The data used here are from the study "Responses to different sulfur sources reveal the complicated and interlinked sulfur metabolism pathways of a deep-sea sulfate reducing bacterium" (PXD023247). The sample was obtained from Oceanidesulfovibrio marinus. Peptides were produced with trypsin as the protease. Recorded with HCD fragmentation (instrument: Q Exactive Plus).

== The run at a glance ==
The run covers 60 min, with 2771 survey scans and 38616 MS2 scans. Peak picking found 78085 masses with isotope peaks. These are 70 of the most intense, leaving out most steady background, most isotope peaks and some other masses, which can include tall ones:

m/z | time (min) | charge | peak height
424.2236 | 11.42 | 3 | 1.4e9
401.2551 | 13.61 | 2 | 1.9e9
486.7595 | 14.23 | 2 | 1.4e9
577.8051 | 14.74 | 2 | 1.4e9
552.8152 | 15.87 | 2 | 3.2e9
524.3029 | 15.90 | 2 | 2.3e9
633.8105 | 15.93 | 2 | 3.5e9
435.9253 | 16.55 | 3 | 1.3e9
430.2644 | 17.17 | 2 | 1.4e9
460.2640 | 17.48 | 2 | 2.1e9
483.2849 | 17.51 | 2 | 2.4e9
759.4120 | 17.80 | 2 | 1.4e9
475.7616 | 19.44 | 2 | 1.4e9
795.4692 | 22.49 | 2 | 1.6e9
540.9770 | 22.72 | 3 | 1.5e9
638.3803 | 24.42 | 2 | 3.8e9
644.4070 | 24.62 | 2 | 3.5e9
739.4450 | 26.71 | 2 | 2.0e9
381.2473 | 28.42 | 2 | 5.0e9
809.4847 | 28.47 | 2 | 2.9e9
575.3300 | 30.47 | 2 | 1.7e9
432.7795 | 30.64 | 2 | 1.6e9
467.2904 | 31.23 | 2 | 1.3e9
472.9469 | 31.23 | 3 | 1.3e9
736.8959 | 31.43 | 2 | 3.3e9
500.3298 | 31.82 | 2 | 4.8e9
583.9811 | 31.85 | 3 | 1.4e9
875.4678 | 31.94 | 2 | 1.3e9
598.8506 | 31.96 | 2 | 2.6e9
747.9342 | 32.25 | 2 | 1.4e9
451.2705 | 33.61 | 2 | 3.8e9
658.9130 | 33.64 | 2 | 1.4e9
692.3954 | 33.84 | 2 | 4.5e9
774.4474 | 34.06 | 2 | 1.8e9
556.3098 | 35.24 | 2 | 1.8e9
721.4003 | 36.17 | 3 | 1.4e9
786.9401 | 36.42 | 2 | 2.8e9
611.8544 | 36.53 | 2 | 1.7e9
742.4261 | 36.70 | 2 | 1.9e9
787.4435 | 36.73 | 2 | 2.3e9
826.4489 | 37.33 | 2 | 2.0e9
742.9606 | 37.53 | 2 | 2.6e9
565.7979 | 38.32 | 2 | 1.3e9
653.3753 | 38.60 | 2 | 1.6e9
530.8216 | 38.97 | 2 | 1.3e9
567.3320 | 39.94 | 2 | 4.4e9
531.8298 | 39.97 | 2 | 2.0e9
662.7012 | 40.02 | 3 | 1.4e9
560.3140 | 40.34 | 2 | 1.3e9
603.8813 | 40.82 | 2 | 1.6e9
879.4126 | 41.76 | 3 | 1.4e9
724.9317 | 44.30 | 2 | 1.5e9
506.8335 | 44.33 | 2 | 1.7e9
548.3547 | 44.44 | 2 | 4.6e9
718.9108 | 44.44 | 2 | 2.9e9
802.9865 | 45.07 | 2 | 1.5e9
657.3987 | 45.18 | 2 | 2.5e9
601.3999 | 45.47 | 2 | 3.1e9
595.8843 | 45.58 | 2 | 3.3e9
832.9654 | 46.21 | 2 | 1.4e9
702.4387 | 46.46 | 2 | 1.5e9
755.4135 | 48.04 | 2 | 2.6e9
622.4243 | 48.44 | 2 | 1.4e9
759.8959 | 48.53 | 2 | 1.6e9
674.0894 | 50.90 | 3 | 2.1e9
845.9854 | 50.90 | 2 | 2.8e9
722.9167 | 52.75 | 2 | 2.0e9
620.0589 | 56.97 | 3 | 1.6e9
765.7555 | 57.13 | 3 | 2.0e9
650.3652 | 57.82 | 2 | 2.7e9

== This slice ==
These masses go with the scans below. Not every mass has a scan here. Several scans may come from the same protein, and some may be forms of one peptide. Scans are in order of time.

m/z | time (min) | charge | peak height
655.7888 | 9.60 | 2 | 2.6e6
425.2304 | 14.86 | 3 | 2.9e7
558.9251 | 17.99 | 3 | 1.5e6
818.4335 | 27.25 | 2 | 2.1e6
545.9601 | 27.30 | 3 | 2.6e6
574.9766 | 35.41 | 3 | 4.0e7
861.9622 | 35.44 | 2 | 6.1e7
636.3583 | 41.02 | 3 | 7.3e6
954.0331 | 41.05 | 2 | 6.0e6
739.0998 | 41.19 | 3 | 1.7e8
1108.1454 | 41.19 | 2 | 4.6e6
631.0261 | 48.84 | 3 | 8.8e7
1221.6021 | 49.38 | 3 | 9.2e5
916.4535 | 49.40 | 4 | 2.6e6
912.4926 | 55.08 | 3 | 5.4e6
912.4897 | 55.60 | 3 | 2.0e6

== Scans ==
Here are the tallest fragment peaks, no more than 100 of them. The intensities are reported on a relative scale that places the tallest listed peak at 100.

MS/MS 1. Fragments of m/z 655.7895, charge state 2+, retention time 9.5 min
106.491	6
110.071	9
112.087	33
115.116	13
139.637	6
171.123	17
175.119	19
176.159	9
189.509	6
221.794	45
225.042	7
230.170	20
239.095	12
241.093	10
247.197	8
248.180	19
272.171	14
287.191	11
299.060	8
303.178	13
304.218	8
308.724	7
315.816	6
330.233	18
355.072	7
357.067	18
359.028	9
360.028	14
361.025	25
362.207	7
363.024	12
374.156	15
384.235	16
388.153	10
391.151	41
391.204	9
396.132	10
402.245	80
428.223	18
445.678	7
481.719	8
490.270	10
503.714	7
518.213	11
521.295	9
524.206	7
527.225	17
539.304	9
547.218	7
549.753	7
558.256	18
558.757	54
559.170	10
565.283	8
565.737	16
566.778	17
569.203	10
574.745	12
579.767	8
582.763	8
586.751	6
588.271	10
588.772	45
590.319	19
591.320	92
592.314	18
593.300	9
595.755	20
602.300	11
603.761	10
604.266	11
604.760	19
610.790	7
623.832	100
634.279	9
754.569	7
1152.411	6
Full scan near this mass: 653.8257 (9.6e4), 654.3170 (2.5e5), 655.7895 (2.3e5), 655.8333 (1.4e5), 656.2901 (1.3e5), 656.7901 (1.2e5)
Match: unidentified

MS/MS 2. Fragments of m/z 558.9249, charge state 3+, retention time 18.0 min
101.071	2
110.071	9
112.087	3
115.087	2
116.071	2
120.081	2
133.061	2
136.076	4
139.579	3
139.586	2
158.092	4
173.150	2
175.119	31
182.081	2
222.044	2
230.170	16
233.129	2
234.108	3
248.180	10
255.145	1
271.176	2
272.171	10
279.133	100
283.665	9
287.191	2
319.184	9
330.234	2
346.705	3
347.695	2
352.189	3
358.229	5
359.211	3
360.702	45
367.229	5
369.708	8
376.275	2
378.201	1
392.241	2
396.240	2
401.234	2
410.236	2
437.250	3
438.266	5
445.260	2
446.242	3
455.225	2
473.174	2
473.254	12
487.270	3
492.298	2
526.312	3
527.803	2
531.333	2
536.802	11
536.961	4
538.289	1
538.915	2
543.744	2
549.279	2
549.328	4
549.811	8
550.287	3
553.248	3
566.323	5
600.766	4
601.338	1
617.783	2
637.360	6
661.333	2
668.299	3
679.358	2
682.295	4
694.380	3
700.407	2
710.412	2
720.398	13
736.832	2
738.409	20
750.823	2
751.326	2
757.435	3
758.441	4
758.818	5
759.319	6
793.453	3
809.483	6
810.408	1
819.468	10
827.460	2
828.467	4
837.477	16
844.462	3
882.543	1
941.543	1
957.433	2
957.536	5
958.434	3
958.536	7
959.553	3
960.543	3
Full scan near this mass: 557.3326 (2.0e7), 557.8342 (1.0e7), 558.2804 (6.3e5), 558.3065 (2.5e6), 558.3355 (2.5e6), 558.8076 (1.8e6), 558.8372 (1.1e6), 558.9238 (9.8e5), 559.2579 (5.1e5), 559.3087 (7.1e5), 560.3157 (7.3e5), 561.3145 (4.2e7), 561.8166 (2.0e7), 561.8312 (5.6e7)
Match: no reliable match

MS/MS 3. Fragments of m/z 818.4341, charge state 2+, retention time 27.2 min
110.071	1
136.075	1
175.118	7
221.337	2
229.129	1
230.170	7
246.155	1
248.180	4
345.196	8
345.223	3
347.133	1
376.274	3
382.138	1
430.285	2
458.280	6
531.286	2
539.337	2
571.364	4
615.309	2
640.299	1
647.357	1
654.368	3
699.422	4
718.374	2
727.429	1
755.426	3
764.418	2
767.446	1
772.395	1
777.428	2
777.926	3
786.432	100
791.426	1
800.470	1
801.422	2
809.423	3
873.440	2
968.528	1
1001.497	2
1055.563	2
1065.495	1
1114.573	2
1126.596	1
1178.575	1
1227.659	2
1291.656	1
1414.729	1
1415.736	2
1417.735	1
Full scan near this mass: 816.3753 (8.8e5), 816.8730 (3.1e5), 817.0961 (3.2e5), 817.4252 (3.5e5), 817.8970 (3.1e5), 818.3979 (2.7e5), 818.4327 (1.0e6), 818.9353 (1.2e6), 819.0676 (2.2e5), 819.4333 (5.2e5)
Match: [TMT6plex]-DILQTGM[Oxidation]TGEVAR - firm
Ions assigned:
  175.118 y(1)
  229.129 y(2)-NH3
  230.170 cleaved tag
  246.155 y(2)
  345.196 b(1)
  345.223 y(3)
  430.285 a(2)
  458.280 b(2)
  531.286 y(5)
  571.364 b(3)
  615.309 y(6)-NH3
  699.422 b(4)
  772.395 y(8)-CH4SO
  786.432 precursor-CH4SO++
  800.470 b(5)
  809.423 precursor-H2O++
  873.440 y(9)-CH4SO
  1001.497 y(10)-CH4SO
  1065.495 y(10)
  1178.575 y(11)
  1227.659 y(12)-CH4SO

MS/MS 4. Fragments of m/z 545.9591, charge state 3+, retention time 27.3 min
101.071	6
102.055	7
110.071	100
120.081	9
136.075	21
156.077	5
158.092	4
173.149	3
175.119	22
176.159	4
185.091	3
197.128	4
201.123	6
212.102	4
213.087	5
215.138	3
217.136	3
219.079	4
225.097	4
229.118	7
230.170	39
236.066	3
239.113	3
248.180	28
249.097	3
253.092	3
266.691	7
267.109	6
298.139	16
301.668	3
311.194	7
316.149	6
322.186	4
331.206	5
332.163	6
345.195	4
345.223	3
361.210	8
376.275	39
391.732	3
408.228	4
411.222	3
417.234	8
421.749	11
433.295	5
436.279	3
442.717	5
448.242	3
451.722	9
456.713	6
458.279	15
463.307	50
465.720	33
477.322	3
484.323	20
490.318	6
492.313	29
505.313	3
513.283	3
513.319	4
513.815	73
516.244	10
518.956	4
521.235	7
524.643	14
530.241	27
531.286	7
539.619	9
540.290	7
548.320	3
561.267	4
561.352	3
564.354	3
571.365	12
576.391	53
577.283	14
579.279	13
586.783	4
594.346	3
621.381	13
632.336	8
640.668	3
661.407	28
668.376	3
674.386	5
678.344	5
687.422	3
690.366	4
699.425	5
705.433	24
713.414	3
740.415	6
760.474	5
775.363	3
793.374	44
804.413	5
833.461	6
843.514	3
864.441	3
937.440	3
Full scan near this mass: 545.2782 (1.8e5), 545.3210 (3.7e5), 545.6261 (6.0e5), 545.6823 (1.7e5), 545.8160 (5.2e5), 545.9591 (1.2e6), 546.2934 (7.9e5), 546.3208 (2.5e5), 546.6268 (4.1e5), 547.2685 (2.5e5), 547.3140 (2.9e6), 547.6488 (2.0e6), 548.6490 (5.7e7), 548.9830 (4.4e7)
The same neutral mass as scan 3, in a different charge state and at about the same time. The peaks in common include scan 3's b(1), b(2), b(3), b(4), y(1), y(3) and y(5).
Match: [TMT6plex]-DILQTGM[Oxidation]TGEVAR - good
Ions assigned:
  101.071 imm. Q
  102.055 imm. E
  158.092 y(1)-NH3
  175.119 y(1)
  230.170 cleaved tag
  345.195 b(1)
  345.223 y(3)
  458.279 b(2)
  513.283 y(5)-H2O
  531.286 y(5)
  571.365 b(3)
  632.336 y(6)
  699.425 b(4)
  937.440 y(9)

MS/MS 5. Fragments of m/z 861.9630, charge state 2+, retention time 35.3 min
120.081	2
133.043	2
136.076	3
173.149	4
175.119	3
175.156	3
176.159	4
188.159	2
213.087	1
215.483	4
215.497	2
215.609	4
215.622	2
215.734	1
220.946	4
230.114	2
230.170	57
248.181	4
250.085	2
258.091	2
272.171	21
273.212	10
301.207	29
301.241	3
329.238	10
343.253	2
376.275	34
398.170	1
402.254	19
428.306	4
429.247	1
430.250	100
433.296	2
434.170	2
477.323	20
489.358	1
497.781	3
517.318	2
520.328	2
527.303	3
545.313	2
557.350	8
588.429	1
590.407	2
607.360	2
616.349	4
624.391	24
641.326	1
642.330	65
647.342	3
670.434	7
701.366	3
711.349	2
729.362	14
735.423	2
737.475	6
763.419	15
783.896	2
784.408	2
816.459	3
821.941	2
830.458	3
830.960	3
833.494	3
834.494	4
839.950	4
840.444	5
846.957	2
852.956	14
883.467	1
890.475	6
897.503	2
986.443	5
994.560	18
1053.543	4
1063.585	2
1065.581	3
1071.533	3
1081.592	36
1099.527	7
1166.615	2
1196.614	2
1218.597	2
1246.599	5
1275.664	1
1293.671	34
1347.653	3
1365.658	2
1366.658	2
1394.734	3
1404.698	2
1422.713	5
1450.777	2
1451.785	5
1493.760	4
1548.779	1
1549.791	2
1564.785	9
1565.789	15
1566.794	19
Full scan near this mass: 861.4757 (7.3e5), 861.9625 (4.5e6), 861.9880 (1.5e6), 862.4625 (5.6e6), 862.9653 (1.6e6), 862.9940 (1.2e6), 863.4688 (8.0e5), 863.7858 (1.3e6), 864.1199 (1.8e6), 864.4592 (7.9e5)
Match: [TMT6plex]-AEPDSPC[Carbamidomethyl]IFTK[TMT6plex] - firm
Ions assigned:
  120.081 imm. F
  133.043 imm. C(cam)
  213.087 int(PD)
  230.170 cleaved tag
  258.091 int(PC[Carbamidomethyl])
  273.212 a(1)
  301.207 b(1)
  376.275 y(1)
  402.254 a(2)
  430.250 b(2)
  477.323 y(2)
  497.781 y(6)++
  527.303 b(3)
  607.360 y(3)-NH3
  624.391 y(3)
  642.330 b(4)
  647.342 y(9)++
  701.366 a(5)
  711.349 b(5)-H2O
  729.362 b(5)
  737.475 y(4)
  852.956 precursor-H2O++
  897.503 y(5)
  986.443 b(7)
  994.560 y(6)
  1063.585 y(7)-H2O
  1071.533 a(8)
  1081.592 y(7)
  1099.527 b(8)
  1196.614 y(8)
  1218.597 a(9)
  1246.599 b(9)
  1275.664 y(9)-H2O
  1293.671 y(9)
  1347.653 b(10)
  1404.698 y(10)-H2O
  1422.713 y(10)

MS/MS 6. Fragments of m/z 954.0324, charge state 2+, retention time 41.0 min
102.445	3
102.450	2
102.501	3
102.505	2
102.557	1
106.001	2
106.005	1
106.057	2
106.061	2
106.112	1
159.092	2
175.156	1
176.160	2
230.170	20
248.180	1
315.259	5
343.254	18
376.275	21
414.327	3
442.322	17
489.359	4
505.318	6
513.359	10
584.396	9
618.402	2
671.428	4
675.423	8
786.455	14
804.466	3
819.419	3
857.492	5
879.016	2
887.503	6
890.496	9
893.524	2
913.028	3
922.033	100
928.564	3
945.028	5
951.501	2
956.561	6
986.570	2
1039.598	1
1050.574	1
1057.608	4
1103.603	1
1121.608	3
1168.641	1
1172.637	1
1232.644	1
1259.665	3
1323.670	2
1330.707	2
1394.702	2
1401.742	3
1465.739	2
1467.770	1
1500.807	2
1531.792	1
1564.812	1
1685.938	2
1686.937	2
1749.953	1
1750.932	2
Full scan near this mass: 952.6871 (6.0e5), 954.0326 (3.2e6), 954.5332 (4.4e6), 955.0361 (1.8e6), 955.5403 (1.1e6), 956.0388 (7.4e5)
Match: [TMT6plex]-LVAASDAVM[Oxidation]EGLEK[TMT6plex] - firm
Ions assigned:
  230.170 cleaved tag
  315.259 a(1)
  343.254 b(1)
  376.275 y(1)
  414.327 a(2)
  442.322 b(2)
  505.318 y(2)
  513.359 b(3)
  584.396 b(4)
  618.402 y(3)
  671.428 b(5)
  675.423 y(4)
  786.455 b(6)
  804.466 y(5)
  857.492 b(7)
  887.503 y(6)-CH4SO
  922.033 precursor-CH4SO++
  928.564 a(8)
  945.028 precursor-H2O++
  951.501 y(6)
  956.561 b(8)
  986.570 y(7)-CH4SO
  1039.598 b(9)-CH4SO
  1050.574 y(7)
  1057.608 y(8)-CH4SO
  1103.603 b(9)
  1121.608 y(8)
  1168.641 b(10)-CH4SO
  1172.637 y(9)-CH4SO
  1232.644 b(10)
  1259.665 y(10)-CH4SO
  1323.670 y(10)
  1330.707 y(11)-CH4SO
  1394.702 y(11)
  1401.742 y(12)-CH4SO
  1465.739 y(12)
  1500.807 y(13)-CH4SO
  1531.792 b(13)
  1564.812 y(13)

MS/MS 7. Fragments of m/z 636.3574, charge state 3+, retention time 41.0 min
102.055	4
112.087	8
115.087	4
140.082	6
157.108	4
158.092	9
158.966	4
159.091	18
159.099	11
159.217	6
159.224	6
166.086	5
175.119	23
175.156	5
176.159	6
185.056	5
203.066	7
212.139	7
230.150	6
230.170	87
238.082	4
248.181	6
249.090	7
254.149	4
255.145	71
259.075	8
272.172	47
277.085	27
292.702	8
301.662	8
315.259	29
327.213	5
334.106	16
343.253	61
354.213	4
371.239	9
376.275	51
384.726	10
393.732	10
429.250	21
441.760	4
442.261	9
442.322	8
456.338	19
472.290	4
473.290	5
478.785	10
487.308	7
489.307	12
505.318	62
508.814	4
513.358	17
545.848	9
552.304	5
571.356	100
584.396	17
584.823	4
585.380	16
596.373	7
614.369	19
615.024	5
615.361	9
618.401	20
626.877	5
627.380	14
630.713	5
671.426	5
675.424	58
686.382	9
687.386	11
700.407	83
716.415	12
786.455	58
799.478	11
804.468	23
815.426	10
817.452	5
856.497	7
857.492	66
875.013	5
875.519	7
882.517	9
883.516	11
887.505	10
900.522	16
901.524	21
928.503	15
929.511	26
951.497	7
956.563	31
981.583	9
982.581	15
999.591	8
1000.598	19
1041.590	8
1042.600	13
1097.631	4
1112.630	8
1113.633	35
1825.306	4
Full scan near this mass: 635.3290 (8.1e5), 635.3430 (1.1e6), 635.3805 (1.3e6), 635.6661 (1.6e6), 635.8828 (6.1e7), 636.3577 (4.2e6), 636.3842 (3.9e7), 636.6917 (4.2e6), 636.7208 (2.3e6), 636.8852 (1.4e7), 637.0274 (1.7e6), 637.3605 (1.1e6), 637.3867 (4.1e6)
Same neutral mass as scan 6, in a different charge state and at about the same time. Shared peaks include that scan's b(7), b(8), y(1), y(2), y(3), y(4), y(5) and y(6).
Match: [TMT6plex]-LVAASDAVM[Oxidation]EGLEK[TMT6plex] - firm
Ions assigned:
  102.055 imm. E
  230.170 cleaved tag
  315.259 a(1)
  334.106 int(M[Oxidation]EG)
  343.253 b(1)
  376.275 y(1)
  393.732 y(5)-H2O++
  442.322 b(2)
  487.308 y(2)-H2O
  505.318 y(2)
  513.358 b(3)
  552.304 y(8)-H2O++
  584.396 b(4)
  615.024 precursor-CH4SO+++
  615.361 precursor-CH4SO+++ isotope
  618.401 y(3)
  671.426 b(5)
  675.424 y(4)
  786.455 b(6)
  804.468 y(5)
  857.492 b(7)
  887.505 y(6)-CH4SO
  951.497 y(6)
  956.563 b(8)

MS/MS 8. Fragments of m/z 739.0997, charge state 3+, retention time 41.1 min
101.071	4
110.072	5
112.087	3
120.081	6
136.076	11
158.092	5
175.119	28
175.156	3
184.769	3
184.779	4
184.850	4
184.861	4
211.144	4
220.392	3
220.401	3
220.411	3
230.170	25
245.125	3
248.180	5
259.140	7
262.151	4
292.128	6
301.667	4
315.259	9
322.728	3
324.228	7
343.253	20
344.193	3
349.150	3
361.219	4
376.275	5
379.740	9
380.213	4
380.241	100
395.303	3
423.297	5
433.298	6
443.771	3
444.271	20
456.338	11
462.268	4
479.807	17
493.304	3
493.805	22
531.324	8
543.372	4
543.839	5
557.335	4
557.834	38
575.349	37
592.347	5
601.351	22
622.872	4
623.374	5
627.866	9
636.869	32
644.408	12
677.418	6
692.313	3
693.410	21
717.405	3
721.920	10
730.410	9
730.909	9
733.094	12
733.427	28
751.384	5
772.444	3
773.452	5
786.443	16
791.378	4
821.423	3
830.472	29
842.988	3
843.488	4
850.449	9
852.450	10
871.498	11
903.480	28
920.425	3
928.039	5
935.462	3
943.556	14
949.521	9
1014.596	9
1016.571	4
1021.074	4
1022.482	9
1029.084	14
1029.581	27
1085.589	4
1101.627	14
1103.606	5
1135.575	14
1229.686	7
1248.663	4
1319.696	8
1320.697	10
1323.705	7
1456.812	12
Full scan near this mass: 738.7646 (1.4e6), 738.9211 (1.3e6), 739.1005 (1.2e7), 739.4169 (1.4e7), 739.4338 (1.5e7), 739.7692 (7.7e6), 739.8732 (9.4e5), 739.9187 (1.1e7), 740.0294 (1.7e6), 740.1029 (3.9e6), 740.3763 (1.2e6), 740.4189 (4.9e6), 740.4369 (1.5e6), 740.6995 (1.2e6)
Match: [TMT6plex]-GK[TMT6plex]DQVQSALGEIGLVSR - firm
Ions assigned:
  101.071 imm. Q
  112.087 imm. R-NH3
  158.092 y(1)-NH3
  175.119 y(1)
  230.170 cleaved tag
  245.125 y(2)-NH3
  262.151 y(2)
  322.728 b(2)++
  344.193 y(3)-NH3
  361.219 y(3)
  380.241 b(3)++
  444.271 b(4)++
  493.805 b(5)++
  531.324 y(5)
  557.834 b(6)++
  592.347 b(7)-H2O++
  601.351 b(7)++
  627.866 b(8)-H2O++
  636.869 b(8)++
  644.408 y(6)
  693.410 b(9)++
  721.920 b(10)++
  733.094 precursor-H2O+++
  733.427 precursor-NH3+++
  773.452 y(7)
  786.443 b(11)++
  830.472 y(8)
  842.988 b(12)++
  843.488 b(12)++ isotope
  871.498 b(13)++
  928.039 b(14)++
  943.556 y(9)
  1014.596 y(10)
  1101.627 y(11)
  1229.686 y(12)
  1456.812 y(14)
Probable second peptide in the scan: [TMT6plex]-LISNMDISVTR, charge 2, m/z 739.42; its peaks: b(2) 456.338, y(4) 462.268, b(3) 543.372, y(5) 575.349, y(7) 821.423, b(6) 903.480, y(8) 935.462, b(7) 1016.571, y(10) 1135.575

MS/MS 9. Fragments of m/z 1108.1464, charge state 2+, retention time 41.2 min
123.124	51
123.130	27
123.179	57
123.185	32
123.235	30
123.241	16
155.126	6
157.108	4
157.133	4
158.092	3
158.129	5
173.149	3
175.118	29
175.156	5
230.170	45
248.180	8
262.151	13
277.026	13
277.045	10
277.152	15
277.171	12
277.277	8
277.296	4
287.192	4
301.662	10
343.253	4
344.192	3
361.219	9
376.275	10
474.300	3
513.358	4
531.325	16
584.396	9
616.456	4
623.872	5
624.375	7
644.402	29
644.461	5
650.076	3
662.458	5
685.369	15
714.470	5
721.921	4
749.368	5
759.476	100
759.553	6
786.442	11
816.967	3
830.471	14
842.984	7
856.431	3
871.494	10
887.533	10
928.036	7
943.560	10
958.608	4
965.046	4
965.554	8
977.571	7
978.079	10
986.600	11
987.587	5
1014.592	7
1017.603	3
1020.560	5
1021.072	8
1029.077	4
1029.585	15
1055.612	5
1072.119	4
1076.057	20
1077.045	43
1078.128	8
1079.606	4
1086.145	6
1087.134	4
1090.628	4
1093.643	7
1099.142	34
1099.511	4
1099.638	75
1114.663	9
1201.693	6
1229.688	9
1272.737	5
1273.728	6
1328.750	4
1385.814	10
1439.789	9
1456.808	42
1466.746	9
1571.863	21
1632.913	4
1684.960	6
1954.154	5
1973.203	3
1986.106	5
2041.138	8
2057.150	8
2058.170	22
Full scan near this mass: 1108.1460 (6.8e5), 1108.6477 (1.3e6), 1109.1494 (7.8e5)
The same neutral mass as scan 8, in a different charge state and at about the same time. Shared peaks include that scan's y(3), y(5), y(6), y(8), y(9), y(10), y(12) and y(14).
Match: [TMT6plex]-GK[TMT6plex]DQVQSALGEIGLVSR - firm
Ions assigned:
  157.108 y(1)-H2O
  158.092 y(1)-NH3
  175.118 y(1)
  230.170 cleaved tag
  262.151 y(2)
  287.192 b(1)
  344.192 y(3)-NH3
  361.219 y(3)
  474.300 y(4)
  531.325 y(5)
  616.456 a(2)
  644.402 y(6)
  721.921 b(10)++
  759.476 b(3)
  786.442 b(11)++
  830.471 y(8)
  842.984 b(12)++
  871.494 b(13)++
  887.533 b(4)
  928.036 b(14)++
  943.560 y(9)
  958.608 a(5)
  965.046 y(16)++
  965.554 y(16)++ isotope
  977.571 b(15)++
  978.079 b(15)++ isotope
  986.600 b(5)
  1014.592 y(10)
  1099.142 precursor-H2O++
  1099.638 precursor-NH3++
  1114.663 b(6)
  1201.693 b(7)
  1229.688 y(12)
  1272.737 b(8)
  1328.750 y(13)
  1385.814 b(9)
  1439.789 y(14)-NH3
  1456.808 y(14)
  1571.863 b(11)
  1684.960 b(12)

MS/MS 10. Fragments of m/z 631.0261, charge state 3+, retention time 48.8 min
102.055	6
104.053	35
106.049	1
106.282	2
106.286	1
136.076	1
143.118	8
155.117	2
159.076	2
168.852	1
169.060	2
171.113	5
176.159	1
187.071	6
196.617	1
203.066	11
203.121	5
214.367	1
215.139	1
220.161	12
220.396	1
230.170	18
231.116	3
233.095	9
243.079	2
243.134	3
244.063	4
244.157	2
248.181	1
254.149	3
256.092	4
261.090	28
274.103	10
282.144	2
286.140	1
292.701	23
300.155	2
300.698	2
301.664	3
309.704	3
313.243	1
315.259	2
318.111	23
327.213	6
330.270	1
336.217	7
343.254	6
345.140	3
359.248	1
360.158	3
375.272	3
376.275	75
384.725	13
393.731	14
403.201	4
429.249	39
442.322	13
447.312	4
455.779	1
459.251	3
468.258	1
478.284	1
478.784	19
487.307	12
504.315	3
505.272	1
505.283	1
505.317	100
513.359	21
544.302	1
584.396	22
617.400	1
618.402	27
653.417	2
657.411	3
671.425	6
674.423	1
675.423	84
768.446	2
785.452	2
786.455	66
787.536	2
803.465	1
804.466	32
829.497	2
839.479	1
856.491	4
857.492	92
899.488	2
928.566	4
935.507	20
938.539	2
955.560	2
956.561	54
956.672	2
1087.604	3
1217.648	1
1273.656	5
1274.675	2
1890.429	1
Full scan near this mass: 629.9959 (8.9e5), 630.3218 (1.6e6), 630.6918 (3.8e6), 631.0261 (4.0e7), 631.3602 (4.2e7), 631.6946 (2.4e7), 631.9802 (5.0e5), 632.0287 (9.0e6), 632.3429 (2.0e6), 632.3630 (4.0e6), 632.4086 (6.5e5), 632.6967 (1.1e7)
Relative to scan 6, this peptide measures about 15.99 Da lighter. The peaks in common include that scan's b(6), b(7), b(8), y(1), y(2), y(3), y(4) and y(5). Moved by the same mass: that scan's b(9) to 1087.604, y(6) to 935.507.
Match: [TMT6plex]-LVAASDAVMEGLEK[TMT6plex] - firm
Ions assigned:
  102.055 imm. E
  104.053 imm. M
  143.118 int(VA-CO)
  159.076 int(AS)
  171.113 int(VA)
  187.071 int(DA)
  203.066 int(SD)
  203.121 int(VM-CO)
  215.139 int(LE-CO)
  230.170 cleaved tag
  231.116 int(VM)
  233.095 int(ME-CO)
  243.079 int(ME-H2O)
  243.134 int(LE)
  244.157 y(2)-H2O++
  256.092 int(ASD-H2O)
  261.090 int(ME)
  274.103 int(ASD)
  282.144 int(EGL-H2O)
  286.140 int(DAV)
  300.155 int(EGL)
  300.698 y(3)-H2O++
  309.704 y(3)++
  315.259 a(1)
  318.111 int(MEG)
  343.254 b(1)
  345.140 int(AASD)
  359.248 y(1)-NH3
  360.158 int(VME)
  376.275 y(1)
  393.731 y(5)-H2O++
  442.322 b(2)
  459.251 y(6)-H2O++
  468.258 y(6)++
  487.307 y(2)-H2O
  505.317 y(2)
  513.359 b(3)
  544.302 y(8)-H2O++
  584.396 b(4)
  618.402 y(3)
  653.417 b(5)-H2O
  657.411 y(4)-H2O
  671.425 b(5)
  675.423 y(4)
  768.446 b(6)-H2O
  786.455 b(6)
  804.466 y(5)
  829.497 a(7)
  839.479 b(7)-H2O
  857.492 b(7)
  928.566 a(8)
  935.507 y(6)
  956.561 b(8)
  1087.604 b(9)
  1273.656 b(11)

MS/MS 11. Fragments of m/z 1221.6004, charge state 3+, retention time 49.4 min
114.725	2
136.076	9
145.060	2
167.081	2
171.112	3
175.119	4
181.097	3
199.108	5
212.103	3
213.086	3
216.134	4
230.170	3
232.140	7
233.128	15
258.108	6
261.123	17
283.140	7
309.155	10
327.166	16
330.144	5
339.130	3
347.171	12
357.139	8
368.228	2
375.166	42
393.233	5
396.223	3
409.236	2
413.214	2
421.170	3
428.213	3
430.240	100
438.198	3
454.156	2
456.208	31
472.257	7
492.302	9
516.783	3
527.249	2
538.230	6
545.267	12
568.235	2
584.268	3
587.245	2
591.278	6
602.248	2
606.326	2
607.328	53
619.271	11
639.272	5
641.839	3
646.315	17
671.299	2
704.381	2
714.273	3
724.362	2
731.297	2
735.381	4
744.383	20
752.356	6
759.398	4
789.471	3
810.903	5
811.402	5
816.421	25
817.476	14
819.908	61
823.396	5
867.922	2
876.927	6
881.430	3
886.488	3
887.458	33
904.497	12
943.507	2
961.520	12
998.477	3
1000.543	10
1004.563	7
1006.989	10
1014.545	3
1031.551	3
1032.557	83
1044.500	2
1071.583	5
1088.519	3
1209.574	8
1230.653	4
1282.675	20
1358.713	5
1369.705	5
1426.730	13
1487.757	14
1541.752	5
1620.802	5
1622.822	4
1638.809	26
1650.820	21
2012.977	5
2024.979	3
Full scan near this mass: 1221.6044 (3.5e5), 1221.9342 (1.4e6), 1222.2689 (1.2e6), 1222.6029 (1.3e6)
Match: [TMT6plex]-YVDPLSGAPTQEYPYNPN[Deamidated]GSPNAIAGLTDPTGR - firm
Ions assigned:
  136.076 imm. Y
  145.060 int(SG)
  171.112 int(GL)
  175.119 y(1)
  181.097 int(PT-H2O)
  199.108 int(PT)
  212.103 int(NP)
  213.086 int(DP)
  230.170 cleaved tag
  232.140 y(2)
  233.128 int(YP-CO)
  258.108 int(QE)
  261.123 int(YP)
  283.140 int(PNA)
  309.155 int(PTQ-H2O)
  327.166 int(PTQ)
  357.139 int(PN[Deamidated]GS)
  375.166 int(PYN)
  393.233 b(1)
  396.223 int(PNAI)
  413.214 y(4)-NH3
  421.170 int(QEY)
  430.240 y(4)
  456.208 int(PTQE)
  492.302 b(2)
  538.230 int(YPYN)
  545.267 y(5)
  568.235 int(PN[Deamidated]GSPN)
  587.245 int(PYNPN[Deamidated])
  607.328 b(3)
  619.271 int(PTQEY)
  641.839 y(13)++
  646.315 y(6)
  704.381 b(4)
  759.398 y(7)
  810.903 y(17)-H2O++
  811.402 y(17)-NH3++
  816.421 y(8)
  819.908 y(17)++
  867.922 y(18)-H2O++
  876.927 y(18)++
  886.488 b(6)-H2O
  887.458 y(9)
  904.497 b(6)
  943.507 b(7)-H2O
  961.520 b(7)
  998.477 y(20)-NH3++
  1000.543 y(10)
  1004.563 a(8)
  1006.989 y(20)++
  1014.545 b(8)-H2O
  1032.557 b(8)
  1071.583 y(11)
  1088.519 y(21)++
  1230.653 b(10)
  1282.675 y(13)
  1358.713 b(11)
  1369.705 y(14)
  1426.730 y(15)
  1487.757 b(12)
  1541.752 y(16)
  1620.802 y(17)-H2O
  1622.822 a(13)
  1638.809 y(17)
  1650.820 b(13)
  2012.977 y(20)
  2024.979 b(16)

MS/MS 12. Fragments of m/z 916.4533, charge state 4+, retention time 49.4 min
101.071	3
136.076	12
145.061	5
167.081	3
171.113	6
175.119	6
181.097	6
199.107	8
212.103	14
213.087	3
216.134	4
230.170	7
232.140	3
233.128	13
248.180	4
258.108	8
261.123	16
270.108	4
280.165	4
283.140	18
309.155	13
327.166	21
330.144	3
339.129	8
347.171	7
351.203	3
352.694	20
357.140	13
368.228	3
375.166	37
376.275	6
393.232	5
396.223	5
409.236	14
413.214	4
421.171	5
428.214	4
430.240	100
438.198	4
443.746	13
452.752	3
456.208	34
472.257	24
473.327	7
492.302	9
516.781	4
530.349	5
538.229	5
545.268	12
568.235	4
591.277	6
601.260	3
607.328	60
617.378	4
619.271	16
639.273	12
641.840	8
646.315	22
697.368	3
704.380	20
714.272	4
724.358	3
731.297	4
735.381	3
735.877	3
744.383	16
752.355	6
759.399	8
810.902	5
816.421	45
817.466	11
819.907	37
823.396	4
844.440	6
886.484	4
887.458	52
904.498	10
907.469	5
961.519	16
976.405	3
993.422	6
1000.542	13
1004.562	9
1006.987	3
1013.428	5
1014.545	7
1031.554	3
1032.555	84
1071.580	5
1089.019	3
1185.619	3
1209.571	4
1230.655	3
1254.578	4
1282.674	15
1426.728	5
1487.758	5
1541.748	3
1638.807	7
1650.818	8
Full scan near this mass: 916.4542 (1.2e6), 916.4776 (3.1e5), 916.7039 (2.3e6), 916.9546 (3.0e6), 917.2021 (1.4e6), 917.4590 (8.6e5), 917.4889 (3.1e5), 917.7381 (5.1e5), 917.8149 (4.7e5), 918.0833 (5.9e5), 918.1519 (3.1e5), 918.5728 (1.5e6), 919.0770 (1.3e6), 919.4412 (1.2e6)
The same neutral mass as scan 11, in a different charge state and at about the same time. Shared peaks include scan 11's y(11), y(13), y(13)++, y(15), y(16), y(17), y(17)++ and y(20)++.
Match: [TMT6plex]-YVDPLSGAPTQEYPYNPN[Deamidated]GSPNAIAGLTDPTGR - good
Ions assigned:
  101.071 imm. Q
  136.076 imm. Y
  145.061 int(SG)
  171.113 int(GL)
  175.119 y(1)
  181.097 int(PT-H2O)
  199.107 int(PT)
  212.103 int(NP)
  213.087 int(DP)
  230.170 cleaved tag
  232.140 y(2)
  233.128 int(YP-CO)
  258.108 int(QE)
  261.123 int(YP)
  270.108 int(PN[Deamidated]G)
  283.140 int(PNA)
  309.155 int(PTQ-H2O)
  327.166 int(PTQ)
  357.140 int(PN[Deamidated]GS)
  375.166 int(PYN)
  393.232 b(1)
  396.223 int(PNAI)
  413.214 y(4)-NH3
  421.171 int(QEY)
  430.240 y(4)
  456.208 int(PTQE)
  492.302 b(2)
  538.229 int(YPYN)
  545.268 y(5)
  568.235 int(PN[Deamidated]GSPN)
  607.328 b(3)
  619.271 int(PTQEY)
  641.840 y(13)++
  646.315 y(6)
  704.380 b(4)
  759.399 y(7)
  810.902 y(17)-H2O++
  816.421 y(8)
  817.466 b(5)
  819.907 y(17)++
  886.484 b(6)-H2O
  887.458 y(9)
  904.498 b(6)
  961.519 b(7)
  1000.542 y(10)
  1004.562 a(8)
  1006.987 y(20)++
  1014.545 b(8)-H2O
  1032.555 b(8)
  1071.580 y(11)
  1185.619 y(12)
  1230.655 b(10)
  1282.674 y(13)
  1426.728 y(15)
  1487.758 b(12)
  1541.748 y(16)
  1638.807 y(17)
  1650.818 b(13)

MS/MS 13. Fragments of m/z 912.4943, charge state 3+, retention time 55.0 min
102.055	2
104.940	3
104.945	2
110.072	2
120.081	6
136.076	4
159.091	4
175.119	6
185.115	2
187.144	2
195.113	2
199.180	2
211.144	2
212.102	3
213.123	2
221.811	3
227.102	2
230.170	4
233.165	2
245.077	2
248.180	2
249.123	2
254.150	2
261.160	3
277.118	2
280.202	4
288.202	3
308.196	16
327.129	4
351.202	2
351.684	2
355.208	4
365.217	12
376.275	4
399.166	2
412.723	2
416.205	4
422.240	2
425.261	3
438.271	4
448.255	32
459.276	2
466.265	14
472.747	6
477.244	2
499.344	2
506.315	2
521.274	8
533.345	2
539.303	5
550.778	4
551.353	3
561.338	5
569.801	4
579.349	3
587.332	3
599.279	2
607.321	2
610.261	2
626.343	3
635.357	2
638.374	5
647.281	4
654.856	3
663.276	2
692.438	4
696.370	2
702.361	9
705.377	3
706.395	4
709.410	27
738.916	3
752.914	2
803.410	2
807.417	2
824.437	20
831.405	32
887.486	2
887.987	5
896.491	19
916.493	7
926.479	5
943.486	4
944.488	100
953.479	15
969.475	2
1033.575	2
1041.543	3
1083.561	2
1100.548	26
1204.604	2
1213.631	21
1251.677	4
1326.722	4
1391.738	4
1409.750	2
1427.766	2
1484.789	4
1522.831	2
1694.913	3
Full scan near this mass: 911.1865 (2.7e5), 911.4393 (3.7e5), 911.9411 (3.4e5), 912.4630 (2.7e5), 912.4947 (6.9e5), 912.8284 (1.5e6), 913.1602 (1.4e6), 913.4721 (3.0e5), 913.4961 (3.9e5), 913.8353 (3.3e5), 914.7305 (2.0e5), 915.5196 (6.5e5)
Match: [TMT6plex]-TQQDELPPLGTIIFEN[Deamidated]AVNHLR - firm
Ions assigned:
  102.055 imm. E
  110.072 imm. H
  120.081 imm. F
  175.119 y(1)
  195.113 int(PP)
  211.144 int(LP)
  230.170 cleaved tag
  233.165 int(IF-CO)
  245.077 int(DE)
  249.123 int(FE-CO)
  261.160 int(IF)
  277.118 int(FE)
  288.202 y(2)
  308.196 int(LPP)
  355.208 y(6)++
  365.217 int(PPLG)
  412.723 y(7)++
  425.261 y(3)
  459.276 b(2)
  466.265 int(PPLGT)
  477.244 y(8)++
  539.303 y(4)
  550.778 y(9)++
  579.349 int(PPLGTI)
  587.332 b(3)
  607.321 y(10)++
  638.374 y(5)
  654.856 y(11)-H2O++
  702.361 b(4)
  705.377 y(12)-H2O++
  709.410 y(6)
  803.410 a(5)
  807.417 y(7)-NH3
  824.437 y(7)
  831.405 b(5)
  887.486 y(16)-H2O++
  887.987 y(16)-H2O++ isotope
  896.491 y(16)++
  916.493 a(6)
  926.479 b(6)-H2O
  944.488 b(6)
  953.479 y(8)
  1041.543 b(7)
  1100.548 y(9)
  1213.631 y(10)
  1251.677 b(9)
  1326.722 y(11)
  1391.738 b(11)-H2O
  1409.750 b(11)
  1427.766 y(12)
  1484.789 y(13)
  1522.831 b(12)
  1694.913 y(15)

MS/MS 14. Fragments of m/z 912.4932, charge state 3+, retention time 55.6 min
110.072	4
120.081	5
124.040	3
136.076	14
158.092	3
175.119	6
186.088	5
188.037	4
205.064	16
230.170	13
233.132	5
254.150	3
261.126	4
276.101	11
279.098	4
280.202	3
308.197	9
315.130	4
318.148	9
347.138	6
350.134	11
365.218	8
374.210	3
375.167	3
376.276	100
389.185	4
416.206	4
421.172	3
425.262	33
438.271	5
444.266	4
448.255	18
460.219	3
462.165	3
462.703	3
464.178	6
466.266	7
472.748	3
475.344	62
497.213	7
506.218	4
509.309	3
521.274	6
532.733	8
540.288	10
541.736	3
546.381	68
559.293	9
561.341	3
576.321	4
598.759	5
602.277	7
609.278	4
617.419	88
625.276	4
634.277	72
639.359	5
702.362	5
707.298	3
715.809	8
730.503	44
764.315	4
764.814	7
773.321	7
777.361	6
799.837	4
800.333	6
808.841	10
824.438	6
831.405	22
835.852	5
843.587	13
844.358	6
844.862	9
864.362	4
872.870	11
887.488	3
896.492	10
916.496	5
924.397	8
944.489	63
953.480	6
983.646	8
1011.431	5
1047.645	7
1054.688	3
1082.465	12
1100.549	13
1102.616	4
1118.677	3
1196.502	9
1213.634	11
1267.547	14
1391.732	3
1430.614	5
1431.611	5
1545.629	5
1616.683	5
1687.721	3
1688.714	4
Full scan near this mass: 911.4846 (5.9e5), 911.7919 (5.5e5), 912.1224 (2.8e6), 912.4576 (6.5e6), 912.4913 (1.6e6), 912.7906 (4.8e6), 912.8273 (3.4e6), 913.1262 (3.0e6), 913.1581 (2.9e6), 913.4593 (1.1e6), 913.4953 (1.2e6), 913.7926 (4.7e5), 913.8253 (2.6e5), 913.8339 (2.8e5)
Same precursor as scan 13. A modification may sit on another residue here, which would move the fragments between the two sites. Shared peaks include scan 13's b(6), y(1), y(3), y(7), y(8), y(9), y(10) and y(16)++.
Match: [TMT6plex]-TQQDELPPLGTIIFENAVN[Deamidated]HLR - firm
Ions assigned:
  110.072 imm. H
  120.081 imm. F
  158.092 y(1)-NH3
  175.119 y(1)
  230.170 cleaved tag
  425.262 y(3)
  540.288 y(4)
  639.359 y(5)
  702.362 b(4)
  824.438 y(7)
  831.405 b(5)
  887.488 y(16)-H2O++
  896.492 y(16)++
  916.496 a(6)
  944.489 b(6)
  953.480 y(8)
  1100.549 y(9)
  1213.634 y(10)
  1391.732 b(11)-H2O

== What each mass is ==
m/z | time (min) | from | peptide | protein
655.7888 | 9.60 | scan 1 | unknown | -
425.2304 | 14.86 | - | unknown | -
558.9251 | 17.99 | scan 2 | unknown | -
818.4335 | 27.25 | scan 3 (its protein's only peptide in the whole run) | [TMT6plex]-DILQTGM[Oxidation]TGEVAR | cobJ (rests on one peptide)
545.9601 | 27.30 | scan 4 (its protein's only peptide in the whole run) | [TMT6plex]-DILQTGM[Oxidation]TGEVAR | cobJ (rests on one peptide)
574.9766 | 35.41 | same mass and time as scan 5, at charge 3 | [TMT6plex]-AEPDSPC[Carbamidomethyl]IFTK[TMT6plex] | Phosphoribosylformylglycinamidine synthase subunit PurQ (A0ABX6NBR0)
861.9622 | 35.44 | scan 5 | [TMT6plex]-AEPDSPC[Carbamidomethyl]IFTK[TMT6plex] | Phosphoribosylformylglycinamidine synthase subunit PurQ (A0ABX6NBR0)
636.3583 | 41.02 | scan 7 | [TMT6plex]-LVAASDAVM[Oxidation]EGLEK[TMT6plex] | Phosphoribosylformylglycinamidine synthase subunit PurQ (A0ABX6NBR0)
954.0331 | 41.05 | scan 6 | [TMT6plex]-LVAASDAVM[Oxidation]EGLEK[TMT6plex] | Phosphoribosylformylglycinamidine synthase subunit PurQ (A0ABX6NBR0)
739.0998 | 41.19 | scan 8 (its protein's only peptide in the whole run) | [TMT6plex]-GK[TMT6plex]DQVQSALGEIGLVSR | Polyhydroxyalkanoate synthesis regulator phasin (A0A6P1ZJK4) (rests on one peptide)
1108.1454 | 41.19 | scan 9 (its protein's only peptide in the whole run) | [TMT6plex]-GK[TMT6plex]DQVQSALGEIGLVSR | Polyhydroxyalkanoate synthesis regulator phasin (A0A6P1ZJK4) (rests on one peptide)
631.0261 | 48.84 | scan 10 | [TMT6plex]-LVAASDAVMEGLEK[TMT6plex] | Phosphoribosylformylglycinamidine synthase subunit PurQ (A0ABX6NBR0)
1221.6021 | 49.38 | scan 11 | [TMT6plex]-YVDPLSGAPTQEYPYNPN[Deamidated]GSPNAIAGLTDPTGR | Phosphoribosylformylglycinamidine synthase subunit PurQ (A0ABX6NBR0)
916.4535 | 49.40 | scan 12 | [TMT6plex]-YVDPLSGAPTQEYPYNPN[Deamidated]GSPNAIAGLTDPTGR | Phosphoribosylformylglycinamidine synthase subunit PurQ (A0ABX6NBR0)
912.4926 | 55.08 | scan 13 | [TMT6plex]-TQQDELPPLGTIIFEN[Deamidated]AVNHLR | Phosphoribosylformylglycinamidine synthase subunit PurQ (A0ABX6NBR0)
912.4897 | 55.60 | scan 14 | [TMT6plex]-TQQDELPPLGTIIFENAVN[Deamidated]HLR | Phosphoribosylformylglycinamidine synthase subunit PurQ (A0ABX6NBR0)

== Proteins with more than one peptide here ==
- Scans 5, 6, 7, 10, 11, 12, 13 and 14: 4 peptides of Phosphoribosylformylglycinamidine synthase subunit PurQ (E8L03_03400, A0ABX6NBR0). These scans cover residues 146-156, 172-185, 193-225 and 250-271 of its 273 residues.